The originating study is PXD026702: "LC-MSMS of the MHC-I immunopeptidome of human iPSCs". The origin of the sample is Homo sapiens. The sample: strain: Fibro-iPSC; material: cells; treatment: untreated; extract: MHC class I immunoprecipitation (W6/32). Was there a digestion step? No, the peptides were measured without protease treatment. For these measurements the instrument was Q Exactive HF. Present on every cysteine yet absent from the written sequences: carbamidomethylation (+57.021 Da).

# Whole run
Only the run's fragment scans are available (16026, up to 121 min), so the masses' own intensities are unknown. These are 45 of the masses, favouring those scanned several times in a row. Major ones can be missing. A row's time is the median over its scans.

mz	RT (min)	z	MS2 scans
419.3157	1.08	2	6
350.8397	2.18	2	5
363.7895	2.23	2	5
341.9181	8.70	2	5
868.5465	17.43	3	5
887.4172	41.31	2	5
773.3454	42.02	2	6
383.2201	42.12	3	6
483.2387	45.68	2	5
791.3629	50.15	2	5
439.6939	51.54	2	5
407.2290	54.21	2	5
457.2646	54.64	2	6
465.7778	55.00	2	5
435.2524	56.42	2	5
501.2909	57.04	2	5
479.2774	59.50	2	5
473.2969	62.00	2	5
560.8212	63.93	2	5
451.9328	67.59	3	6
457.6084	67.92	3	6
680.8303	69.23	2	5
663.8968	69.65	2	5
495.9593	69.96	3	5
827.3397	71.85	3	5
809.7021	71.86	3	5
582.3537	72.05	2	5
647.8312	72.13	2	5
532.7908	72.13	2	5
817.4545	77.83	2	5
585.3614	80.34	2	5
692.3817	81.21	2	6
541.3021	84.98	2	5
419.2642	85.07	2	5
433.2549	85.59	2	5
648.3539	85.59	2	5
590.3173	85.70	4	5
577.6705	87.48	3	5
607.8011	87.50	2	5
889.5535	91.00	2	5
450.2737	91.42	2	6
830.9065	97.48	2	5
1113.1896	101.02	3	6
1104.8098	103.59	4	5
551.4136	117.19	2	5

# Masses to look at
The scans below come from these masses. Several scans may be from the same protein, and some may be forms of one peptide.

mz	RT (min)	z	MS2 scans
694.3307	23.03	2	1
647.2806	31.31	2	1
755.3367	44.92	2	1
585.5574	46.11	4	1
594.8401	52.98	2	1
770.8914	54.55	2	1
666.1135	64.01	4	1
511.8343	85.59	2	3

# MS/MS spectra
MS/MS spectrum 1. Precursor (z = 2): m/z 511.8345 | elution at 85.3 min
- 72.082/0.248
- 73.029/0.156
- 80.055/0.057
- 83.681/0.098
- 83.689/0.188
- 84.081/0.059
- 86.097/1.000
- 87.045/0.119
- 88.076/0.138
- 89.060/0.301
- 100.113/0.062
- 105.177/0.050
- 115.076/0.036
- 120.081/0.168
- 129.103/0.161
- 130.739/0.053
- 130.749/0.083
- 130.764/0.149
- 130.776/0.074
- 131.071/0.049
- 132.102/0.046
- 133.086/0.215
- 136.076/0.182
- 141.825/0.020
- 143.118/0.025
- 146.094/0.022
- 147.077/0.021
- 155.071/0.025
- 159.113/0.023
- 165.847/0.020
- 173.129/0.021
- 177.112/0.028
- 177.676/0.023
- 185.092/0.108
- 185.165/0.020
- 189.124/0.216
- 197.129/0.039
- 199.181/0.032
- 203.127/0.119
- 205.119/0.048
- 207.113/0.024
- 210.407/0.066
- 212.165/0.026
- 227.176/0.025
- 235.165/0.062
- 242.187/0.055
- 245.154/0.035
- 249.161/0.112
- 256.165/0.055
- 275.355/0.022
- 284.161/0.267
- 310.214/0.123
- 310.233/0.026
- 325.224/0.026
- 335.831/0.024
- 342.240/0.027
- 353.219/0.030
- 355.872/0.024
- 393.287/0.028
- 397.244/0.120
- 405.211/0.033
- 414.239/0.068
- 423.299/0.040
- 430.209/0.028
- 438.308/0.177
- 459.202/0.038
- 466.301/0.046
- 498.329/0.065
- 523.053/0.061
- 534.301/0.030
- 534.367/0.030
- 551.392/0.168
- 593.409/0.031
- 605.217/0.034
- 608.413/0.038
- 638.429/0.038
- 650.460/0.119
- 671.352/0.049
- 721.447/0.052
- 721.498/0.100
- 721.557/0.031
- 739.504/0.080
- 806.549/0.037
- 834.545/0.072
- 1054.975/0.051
Best hit: (+42.01)-AAVLKPVLLG
Chance of being right: 0.99
Not ruled out: -
Source protein: Programmed cell death protein 2-like (PDCD2L, Q9BRP1)
Peaks accounted for: 72.082 immonium V, 84.081 immonium K-NH3, 86.097 immonium L/I, 185.092 b2, 189.124 y2, 256.165 a3, 284.161 b3, 310.214 internal PVL, 325.224 internal KPV, 397.244 b4, 423.299 internal PVLL, 438.308 internal VLKP, 498.329 y5, 739.504 y7, 806.549 a8, 834.545 b8

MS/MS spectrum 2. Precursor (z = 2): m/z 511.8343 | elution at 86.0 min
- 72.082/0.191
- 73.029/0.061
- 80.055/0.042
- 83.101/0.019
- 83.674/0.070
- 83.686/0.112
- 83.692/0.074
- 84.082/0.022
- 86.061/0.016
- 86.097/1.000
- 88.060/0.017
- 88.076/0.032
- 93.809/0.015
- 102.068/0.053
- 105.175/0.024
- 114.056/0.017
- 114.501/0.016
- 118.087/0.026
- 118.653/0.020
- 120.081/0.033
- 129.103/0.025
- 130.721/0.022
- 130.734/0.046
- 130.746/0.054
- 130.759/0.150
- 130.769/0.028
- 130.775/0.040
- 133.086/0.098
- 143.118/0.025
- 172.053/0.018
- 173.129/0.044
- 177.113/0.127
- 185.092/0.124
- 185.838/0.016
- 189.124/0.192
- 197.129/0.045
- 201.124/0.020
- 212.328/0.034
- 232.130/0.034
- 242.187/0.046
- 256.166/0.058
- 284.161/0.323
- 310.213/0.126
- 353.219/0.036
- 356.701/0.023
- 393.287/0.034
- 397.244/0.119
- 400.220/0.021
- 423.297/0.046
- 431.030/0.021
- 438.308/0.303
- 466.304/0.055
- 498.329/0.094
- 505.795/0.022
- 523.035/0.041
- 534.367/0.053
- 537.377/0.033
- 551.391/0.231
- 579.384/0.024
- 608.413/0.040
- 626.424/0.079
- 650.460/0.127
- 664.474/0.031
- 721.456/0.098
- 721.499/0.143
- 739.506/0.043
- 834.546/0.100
Same precursor as scan 1. Shared peaks include that scan's b2, b3, b4, b8, y2, y5 and y7.
Best hit: (+42.01)-AAVLKPVLLG
Chance of being right: 0.99
Not ruled out: -
Source protein: Programmed cell death protein 2-like (PDCD2L, Q9BRP1)
Peaks accounted for: 72.082 immonium V, 84.082 immonium K-NH3, 86.061 a1, 86.097 immonium L/I, 114.056 b1, 185.092 b2, 189.124 y2, 197.129 internal PV, 242.187 internal LK, 256.166 a3, 284.161 b3, 310.213 internal PVL, 397.244 b4, 423.297 internal PVLL, 438.308 internal VLKP, 498.329 y5, 626.424 y6, 721.456 b7, 739.506 y7, 834.546 b8

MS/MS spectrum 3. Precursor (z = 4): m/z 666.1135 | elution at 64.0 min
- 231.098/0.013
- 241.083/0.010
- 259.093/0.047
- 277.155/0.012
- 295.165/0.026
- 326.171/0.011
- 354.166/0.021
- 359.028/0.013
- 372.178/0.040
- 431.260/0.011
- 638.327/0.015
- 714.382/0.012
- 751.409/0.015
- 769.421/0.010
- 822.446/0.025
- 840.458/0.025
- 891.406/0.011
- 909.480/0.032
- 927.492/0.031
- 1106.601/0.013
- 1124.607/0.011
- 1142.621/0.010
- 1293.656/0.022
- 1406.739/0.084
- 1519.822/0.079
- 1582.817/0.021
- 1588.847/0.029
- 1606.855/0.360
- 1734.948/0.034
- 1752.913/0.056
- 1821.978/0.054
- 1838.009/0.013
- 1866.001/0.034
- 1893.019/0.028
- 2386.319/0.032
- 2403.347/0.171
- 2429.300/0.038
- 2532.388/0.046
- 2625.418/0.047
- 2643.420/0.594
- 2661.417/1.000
Best hit: EEGARLLASKSLLNRYAVEGRDLT
Chance of being right: 0.90
Not ruled out: -
Source protein: Translocon-associated protein subunit beta (SSR2, P43308)
Peaks accounted for: 231.098 a2, 241.083 b2-H2O, 259.093 b2, 638.327 b6-H2O, 751.409 b7-H2O, 769.421 b7, 822.446 b8-H2O, 840.458 b8, 909.480 b9-H2O, 927.492 b9, 1124.607 b11-H2O, 1142.621 b11, 1293.656 y11, 1406.739 y12, 1519.822 y13, 1588.847 y14-H2O, 1606.855 y14, 1734.948 y15, 1821.978 y16, 1893.019 y17, 2386.319 y22-NH3, 2403.347 y22, 2429.300 b22, 2532.388 y23, 2661.417 parent

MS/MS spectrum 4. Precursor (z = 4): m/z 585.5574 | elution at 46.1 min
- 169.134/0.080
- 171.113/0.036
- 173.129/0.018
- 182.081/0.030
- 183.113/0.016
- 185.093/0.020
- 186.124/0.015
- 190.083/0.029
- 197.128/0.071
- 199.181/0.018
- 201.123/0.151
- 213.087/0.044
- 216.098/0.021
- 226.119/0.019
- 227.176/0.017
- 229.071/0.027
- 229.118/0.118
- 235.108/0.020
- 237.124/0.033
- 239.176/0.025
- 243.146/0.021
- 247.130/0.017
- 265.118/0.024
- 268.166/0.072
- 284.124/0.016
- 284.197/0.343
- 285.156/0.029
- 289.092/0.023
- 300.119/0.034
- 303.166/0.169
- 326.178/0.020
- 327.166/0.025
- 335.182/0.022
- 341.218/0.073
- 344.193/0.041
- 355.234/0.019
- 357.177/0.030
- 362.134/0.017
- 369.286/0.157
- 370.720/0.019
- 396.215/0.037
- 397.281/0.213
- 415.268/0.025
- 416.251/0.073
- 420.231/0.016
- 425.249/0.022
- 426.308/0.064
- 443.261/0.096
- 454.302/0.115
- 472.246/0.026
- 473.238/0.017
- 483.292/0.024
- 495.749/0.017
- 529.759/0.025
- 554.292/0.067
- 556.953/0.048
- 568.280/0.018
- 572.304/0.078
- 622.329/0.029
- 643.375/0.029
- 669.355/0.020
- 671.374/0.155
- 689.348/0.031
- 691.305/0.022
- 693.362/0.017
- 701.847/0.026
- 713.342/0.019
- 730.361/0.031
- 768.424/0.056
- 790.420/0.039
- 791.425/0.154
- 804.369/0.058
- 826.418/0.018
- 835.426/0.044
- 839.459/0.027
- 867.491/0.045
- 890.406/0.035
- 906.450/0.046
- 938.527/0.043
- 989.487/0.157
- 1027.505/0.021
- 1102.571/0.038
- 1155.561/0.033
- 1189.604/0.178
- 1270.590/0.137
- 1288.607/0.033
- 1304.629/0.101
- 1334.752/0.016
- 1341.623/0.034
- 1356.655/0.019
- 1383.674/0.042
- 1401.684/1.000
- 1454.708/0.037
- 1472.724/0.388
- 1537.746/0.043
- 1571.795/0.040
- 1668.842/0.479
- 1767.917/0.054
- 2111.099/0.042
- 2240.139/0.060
Best hit: VETNKVPVAPDSIGKDGEKQDL
Chance of being right: 0.99
Not ruled out: -
Source protein: Peroxisomal membrane protein PEX13 (PEX13, Q92968)
Peaks accounted for: 169.134 internal VP-CO, 171.113 internal VA, 185.093 internal PD-CO, 186.124 internal GK, 197.128 internal VP, 201.123 a2, 213.087 internal PD, 216.098 internal TN, 229.118 b2, 243.146 internal NK, 247.130 y2, 268.166 internal PVA, 284.124 internal APD, 300.119 internal PDS, 344.193 internal TNK, 357.177 y3-H2O, 425.249 b8-H2O²⁺, 443.261 internal TNKV, 473.238 internal ETNK, 554.292 b5-H2O, 556.953 y16³⁺, 572.304 b5, 643.375 a6, 671.374 b6, 689.348 y6, 768.424 b7, 804.369 y7, 826.418 y16-NH3²⁺, 867.491 b8, 938.527 b9, 989.487 y9, 1102.571 y10, 1189.604 y11, 1304.629 y12, 1383.674 y13-H2O, 1401.684 y13, 1454.708 y14-H2O, 1472.724 y14, 1571.795 y15, 1668.842 y16, 1767.917 y17, 2111.099 y20, 2240.139 y21

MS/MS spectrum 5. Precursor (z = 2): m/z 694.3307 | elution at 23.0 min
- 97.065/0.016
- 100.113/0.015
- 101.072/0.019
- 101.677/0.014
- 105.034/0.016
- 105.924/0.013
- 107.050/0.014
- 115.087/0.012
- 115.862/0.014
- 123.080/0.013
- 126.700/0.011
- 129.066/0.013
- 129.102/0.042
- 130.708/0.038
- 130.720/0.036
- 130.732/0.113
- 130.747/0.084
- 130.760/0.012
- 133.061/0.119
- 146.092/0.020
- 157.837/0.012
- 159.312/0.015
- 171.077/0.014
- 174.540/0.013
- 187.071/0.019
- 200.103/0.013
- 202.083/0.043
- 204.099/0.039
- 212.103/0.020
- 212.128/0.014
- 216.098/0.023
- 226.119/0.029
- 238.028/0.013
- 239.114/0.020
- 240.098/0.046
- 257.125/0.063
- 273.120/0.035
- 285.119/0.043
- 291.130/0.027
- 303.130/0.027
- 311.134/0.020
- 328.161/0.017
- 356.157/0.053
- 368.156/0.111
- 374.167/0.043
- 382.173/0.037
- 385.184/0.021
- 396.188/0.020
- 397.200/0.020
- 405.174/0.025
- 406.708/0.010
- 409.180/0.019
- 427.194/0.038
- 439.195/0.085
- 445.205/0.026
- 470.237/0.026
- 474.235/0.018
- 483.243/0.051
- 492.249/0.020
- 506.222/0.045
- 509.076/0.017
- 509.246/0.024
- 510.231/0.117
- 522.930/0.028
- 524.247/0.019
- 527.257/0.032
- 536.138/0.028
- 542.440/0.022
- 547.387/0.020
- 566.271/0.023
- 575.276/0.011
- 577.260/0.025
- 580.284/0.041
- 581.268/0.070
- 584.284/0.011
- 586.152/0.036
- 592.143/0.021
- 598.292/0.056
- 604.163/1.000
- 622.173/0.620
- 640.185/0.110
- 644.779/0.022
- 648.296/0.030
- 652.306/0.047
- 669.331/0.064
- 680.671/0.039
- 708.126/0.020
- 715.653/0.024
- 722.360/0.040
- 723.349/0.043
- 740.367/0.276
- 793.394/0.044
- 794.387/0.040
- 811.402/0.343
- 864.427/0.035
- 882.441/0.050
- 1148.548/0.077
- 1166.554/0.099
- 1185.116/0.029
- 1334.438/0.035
Best hit: QQQAAAAAAATNSAN
Chance of being right: 0.99
Not ruled out: -
Source protein: Pumilio homolog 1 (PUM1, Q14671)
Peaks accounted for: 101.072 a1, 133.061 y1, 187.071 y2-NH3, 204.099 y2, 239.114 b2-H2O, 240.098 b2-NH3, 257.125 b2, 273.120 y3-H2O, 285.119 internal TNS-H2O, 291.130 y3, 303.130 internal TNS, 328.161 internal QQA, 368.156 b3-NH3, 374.167 internal ATNS, 385.184 b3, 405.174 y4, 439.195 b4-NH3, 506.222 y5, 509.246 b5-H2O, 510.231 b5-NH3, 527.257 b5, 577.260 y6, 580.284 b6-H2O, 581.268 b6-NH3, 598.292 b6, 648.296 y7, 652.306 b7-NH3, 669.331 b7, 722.360 b8-H2O, 723.349 b8-NH3, 740.367 b8, 793.394 b9-H2O, 794.387 b9-NH3, 811.402 b9, 864.427 b10-H2O, 882.441 b10, 1166.554 b13-H2O

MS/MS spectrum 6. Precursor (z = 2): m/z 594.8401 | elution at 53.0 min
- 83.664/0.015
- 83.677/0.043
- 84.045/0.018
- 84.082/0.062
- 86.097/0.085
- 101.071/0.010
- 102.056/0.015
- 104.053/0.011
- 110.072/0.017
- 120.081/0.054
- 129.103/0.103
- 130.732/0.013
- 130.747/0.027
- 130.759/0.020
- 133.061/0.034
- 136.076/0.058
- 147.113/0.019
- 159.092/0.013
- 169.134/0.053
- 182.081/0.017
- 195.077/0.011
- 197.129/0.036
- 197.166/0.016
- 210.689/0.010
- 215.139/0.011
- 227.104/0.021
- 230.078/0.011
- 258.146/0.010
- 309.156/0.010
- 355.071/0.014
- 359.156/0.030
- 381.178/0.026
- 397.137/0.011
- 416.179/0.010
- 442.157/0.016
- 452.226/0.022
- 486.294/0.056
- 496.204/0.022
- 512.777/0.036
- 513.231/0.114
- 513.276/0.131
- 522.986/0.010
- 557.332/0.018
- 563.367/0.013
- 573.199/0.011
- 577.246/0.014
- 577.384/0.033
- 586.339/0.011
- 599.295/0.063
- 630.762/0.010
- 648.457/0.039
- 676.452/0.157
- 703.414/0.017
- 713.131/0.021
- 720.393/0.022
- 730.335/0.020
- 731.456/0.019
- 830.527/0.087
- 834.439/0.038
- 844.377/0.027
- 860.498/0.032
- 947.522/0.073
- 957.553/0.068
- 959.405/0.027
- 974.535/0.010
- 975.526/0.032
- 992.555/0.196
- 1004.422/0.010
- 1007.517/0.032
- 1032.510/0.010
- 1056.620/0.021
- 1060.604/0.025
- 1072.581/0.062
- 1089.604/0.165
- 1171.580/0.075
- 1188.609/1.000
Best hit: VPPRLLPGPEN
Chance of being right: 0.99
Not ruled out: -
Source protein: Proline-, glutamic acid- and leucine-rich protein 1 (PELP1, Q8IZL8)
Peaks accounted for: 84.045 immonium E-H2O, 86.097 immonium L/I, 102.056 immonium E, 133.061 y1, 169.134 a2, 197.129 b2, 359.156 y3, 381.178 internal PGPE, 416.179 y4, 496.204 y5-NH3, 513.231 y5, 563.367 b5, 577.384 internal PPRLL, 648.457 a6, 676.452 b6, 830.527 b8, 974.535 y9-H2O, 975.526 y9-NH3, 992.555 y9, 1056.620 b10, 1072.581 y10-NH3, 1089.604 y10

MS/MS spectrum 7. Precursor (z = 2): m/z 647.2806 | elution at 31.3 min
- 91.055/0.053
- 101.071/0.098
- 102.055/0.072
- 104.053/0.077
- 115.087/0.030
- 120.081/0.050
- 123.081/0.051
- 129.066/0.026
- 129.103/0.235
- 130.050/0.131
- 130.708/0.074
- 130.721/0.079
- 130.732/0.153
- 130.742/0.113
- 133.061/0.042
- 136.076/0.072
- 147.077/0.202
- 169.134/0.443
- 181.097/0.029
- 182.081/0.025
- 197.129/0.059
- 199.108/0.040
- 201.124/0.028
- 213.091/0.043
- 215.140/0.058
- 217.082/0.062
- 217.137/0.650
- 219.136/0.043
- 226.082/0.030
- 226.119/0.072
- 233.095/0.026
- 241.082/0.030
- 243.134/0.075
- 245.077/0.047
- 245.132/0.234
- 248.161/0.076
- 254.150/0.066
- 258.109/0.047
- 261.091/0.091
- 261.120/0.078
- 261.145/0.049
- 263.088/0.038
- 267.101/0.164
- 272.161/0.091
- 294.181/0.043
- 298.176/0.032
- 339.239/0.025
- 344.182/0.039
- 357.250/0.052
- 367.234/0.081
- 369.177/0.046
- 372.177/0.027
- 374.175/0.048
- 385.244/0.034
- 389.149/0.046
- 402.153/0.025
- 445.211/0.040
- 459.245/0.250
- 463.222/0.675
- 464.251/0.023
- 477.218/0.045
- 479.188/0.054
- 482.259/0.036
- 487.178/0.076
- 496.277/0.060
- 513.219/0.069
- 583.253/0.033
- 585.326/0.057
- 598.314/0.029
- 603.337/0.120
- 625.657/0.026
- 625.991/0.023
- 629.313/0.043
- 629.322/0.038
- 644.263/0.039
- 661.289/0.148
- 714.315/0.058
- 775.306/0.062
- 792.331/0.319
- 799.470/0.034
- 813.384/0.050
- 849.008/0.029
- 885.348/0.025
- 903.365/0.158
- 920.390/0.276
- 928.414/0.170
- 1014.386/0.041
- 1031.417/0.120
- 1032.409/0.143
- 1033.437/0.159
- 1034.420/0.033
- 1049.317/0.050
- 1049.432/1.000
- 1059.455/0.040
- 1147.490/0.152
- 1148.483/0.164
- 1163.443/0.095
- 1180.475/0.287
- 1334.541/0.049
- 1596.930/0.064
Best hit: IMEQMRDENQ
Chance of being right: 0.99
Not ruled out: -
Source protein: Inositol hexakisphosphate kinase 1 (IP6K1, Q92551)
Peaks accounted for: 101.071 immonium Q, 102.055 immonium E, 104.053 immonium M, 129.066 y1-H2O, 130.050 y1-NH3, 147.077 y1, 217.082 internal DE-CO, 217.137 a2, 233.095 internal ME-CO, 245.077 internal DE, 245.132 b2, 258.109 internal EQ, 261.091 internal ME, 261.120 y2, 374.175 b3, 389.149 internal MEQ, 487.178 y4-H2O, 644.263 y5-NH3, 661.289 y5, 775.306 y6-NH3, 792.331 y6, 903.365 y7-NH3, 920.390 y7, 1031.417 y8-H2O, 1032.409 y8-NH3, 1033.437 b8, 1049.432 y8, 1147.490 b9, 1148.483 b9+i, 1163.443 y9-NH3, 1180.475 y9

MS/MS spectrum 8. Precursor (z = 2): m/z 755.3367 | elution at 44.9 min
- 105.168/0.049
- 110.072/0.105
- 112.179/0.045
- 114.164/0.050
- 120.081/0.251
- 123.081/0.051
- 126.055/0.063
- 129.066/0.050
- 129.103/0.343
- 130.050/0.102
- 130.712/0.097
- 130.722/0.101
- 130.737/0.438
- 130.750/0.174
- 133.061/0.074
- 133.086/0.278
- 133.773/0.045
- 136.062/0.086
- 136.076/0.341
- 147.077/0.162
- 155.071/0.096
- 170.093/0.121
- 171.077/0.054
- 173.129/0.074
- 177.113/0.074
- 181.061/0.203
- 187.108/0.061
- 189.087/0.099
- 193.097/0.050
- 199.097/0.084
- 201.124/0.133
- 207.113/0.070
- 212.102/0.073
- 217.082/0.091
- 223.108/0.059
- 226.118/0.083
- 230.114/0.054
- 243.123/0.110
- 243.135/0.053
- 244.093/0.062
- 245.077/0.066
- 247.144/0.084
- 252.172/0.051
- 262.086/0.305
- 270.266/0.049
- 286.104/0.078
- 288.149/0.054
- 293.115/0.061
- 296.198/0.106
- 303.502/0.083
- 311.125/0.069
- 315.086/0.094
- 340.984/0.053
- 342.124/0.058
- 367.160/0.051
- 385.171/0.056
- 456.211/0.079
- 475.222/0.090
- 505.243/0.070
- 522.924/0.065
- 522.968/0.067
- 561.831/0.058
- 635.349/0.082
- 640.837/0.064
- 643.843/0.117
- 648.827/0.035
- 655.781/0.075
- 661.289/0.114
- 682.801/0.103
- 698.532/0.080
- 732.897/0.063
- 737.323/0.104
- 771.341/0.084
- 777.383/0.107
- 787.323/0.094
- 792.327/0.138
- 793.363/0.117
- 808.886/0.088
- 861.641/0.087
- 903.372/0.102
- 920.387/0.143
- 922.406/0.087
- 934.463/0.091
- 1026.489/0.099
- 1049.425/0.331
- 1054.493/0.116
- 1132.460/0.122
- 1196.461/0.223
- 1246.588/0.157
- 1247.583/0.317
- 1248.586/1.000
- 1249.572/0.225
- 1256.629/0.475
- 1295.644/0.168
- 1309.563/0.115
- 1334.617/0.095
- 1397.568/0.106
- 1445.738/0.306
Compared with scan 7, this peptide measures about 216.11 Da heavier. Shared peaks include scan 7's y1, y5, y6, y7 and y8. Shifted by that mass: that scan's b8 to 1249.572 (b10 here).
Best hit: ISIM(+15.99)EQMRDENQ
Chance of being right: 0.99
Not ruled out: -
Source protein: Inositol hexakisphosphate kinase 1 (IP6K1, Q92551)
Peaks accounted for: 129.066 y1-H2O, 130.050 y1-NH3, 147.077 y1, 173.129 a2, 201.124 b2, 244.093 y2-NH3, 296.198 b3-H2O, 661.289 y5, 792.327 y6, 903.372 y7-NH3, 920.387 y7, 1049.425 y8, 1132.460 y9-CH4SO, 1196.461 y9, 1249.572 b10, 1309.563 y10

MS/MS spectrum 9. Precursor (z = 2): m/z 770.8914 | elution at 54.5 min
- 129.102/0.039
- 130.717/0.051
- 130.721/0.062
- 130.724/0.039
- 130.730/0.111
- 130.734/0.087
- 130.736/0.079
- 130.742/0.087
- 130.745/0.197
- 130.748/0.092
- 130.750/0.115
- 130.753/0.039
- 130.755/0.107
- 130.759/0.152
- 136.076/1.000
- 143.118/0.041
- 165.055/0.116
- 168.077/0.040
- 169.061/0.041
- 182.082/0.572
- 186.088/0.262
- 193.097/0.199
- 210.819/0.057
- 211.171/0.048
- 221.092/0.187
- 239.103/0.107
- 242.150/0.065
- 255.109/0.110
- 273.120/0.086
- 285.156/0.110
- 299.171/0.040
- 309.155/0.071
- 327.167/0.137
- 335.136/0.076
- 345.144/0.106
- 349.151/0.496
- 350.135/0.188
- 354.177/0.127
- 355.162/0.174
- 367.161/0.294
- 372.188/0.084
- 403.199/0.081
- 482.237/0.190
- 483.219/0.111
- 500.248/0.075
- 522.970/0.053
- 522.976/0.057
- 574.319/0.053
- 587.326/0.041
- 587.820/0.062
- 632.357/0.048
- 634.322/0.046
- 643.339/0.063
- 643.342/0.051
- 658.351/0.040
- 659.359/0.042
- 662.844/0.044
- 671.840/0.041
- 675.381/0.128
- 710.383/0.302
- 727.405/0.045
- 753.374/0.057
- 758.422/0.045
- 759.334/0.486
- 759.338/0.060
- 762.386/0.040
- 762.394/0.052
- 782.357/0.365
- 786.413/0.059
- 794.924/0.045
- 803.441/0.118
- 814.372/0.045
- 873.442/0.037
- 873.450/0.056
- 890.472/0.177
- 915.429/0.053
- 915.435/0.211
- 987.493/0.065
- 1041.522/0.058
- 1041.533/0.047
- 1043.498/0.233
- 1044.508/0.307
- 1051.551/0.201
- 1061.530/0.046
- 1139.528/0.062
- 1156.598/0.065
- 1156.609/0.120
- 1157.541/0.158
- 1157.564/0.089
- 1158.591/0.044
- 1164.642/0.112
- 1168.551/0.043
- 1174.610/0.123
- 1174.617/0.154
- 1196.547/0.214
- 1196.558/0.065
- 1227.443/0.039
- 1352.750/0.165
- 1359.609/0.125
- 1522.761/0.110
Best hit: QGSVQKVYNGLQGY
Chance of being right: 0.99
Not ruled out: -
Source protein: DnaJ homolog subfamily B member 11 (DNAJB11, Q9UBS4)
Peaks accounted for: 136.076 immonium Y, 168.077 b2-H2O, 169.061 b2-NH3, 182.082 y1, 186.088 b2, 221.092 y2-H2O, 239.103 y2, 242.150 internal LQ, 255.109 b3-H2O, 273.120 b3, 285.156 internal NGL, 299.171 internal GLQ, 335.136 internal YNG, 349.151 y3-H2O, 350.135 y3-NH3, 354.177 b4-H2O, 355.162 b4-NH3, 367.161 y3, 372.188 b4, 482.237 b5-H2O, 483.219 b5-NH3, 500.248 b5, 587.820 b11²⁺, 643.339 b12-NH3²⁺, 671.840 b13-NH3²⁺, 710.383 b7-NH3, 727.405 b7, 762.386 parent-NH3²⁺, 814.372 y7, 873.450 b8-NH3, 890.472 b8, 987.493 b9-NH3, 1041.533 y9, 1044.508 b10-NH3, 1061.530 b10, 1156.609 b11-H2O, 1174.617 b11

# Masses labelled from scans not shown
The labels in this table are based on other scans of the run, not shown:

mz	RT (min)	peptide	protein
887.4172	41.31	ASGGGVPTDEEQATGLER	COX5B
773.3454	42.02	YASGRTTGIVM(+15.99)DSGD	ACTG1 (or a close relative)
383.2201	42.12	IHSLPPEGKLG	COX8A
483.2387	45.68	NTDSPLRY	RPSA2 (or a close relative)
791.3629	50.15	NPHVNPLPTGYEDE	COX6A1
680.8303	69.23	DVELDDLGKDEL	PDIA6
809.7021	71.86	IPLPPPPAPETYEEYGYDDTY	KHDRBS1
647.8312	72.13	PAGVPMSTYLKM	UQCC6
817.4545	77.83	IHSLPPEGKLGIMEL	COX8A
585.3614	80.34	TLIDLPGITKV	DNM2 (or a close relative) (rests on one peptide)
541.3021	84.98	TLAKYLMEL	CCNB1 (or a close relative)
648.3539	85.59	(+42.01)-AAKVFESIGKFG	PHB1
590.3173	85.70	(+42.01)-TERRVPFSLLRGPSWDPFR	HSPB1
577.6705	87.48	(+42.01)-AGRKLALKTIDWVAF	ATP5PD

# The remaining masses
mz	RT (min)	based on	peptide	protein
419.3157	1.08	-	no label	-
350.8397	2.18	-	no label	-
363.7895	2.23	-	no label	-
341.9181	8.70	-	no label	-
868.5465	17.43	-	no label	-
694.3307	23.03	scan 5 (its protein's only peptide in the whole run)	QQQAAAAAAATNSAN	PUM1 (rests on one peptide)
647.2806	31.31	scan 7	IMEQMRDENQ	IP6K1
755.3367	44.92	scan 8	ISIM(+15.99)EQMRDENQ	IP6K1
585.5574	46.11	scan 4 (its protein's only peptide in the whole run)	VETNKVPVAPDSIGKDGEKQDL	PEX13 (rests on one peptide)
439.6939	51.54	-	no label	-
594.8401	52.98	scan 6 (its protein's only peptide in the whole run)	VPPRLLPGPEN	PELP1 (rests on one peptide)
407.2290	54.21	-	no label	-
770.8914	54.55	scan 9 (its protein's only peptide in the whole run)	QGSVQKVYNGLQGY	DNAJB11 (rests on one peptide)
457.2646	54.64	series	probably an ethoxylated polymer, one of a series with steps of C2H4O	-
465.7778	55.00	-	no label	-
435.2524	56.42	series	probably an ethoxylated polymer, one of a series with steps of C2H4O	-
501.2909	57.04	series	probably an ethoxylated polymer, one of a series with steps of C2H4O	-
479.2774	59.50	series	probably an ethoxylated polymer, one of a series with steps of C2H4O	-
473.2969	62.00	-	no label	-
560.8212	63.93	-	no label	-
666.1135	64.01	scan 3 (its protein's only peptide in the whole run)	EEGARLLASKSLLNRYAVEGRDLT	SSR2 (rests on one peptide)
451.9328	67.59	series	probably an ethoxylated polymer, one of a series with steps of C2H4O	-
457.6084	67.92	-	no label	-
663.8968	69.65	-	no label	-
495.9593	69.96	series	probably an ethoxylated polymer, one of a series with steps of C2H4O	-
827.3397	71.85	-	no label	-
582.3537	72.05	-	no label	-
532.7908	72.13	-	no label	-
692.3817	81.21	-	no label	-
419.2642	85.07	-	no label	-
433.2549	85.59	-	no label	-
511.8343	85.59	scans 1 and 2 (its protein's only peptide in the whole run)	(+42.01)-AAVLKPVLLG	PDCD2L (rests on one peptide)
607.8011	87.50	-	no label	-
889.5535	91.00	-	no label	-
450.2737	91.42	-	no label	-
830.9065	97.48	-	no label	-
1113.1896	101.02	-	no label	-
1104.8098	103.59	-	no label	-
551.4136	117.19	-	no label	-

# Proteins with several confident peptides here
- Scans 7 and 8: 2 peptides of Inositol hexakisphosphate kinase 1 (IP6K1, Q92551). These scans cover residues 430-441 of its 441 residues.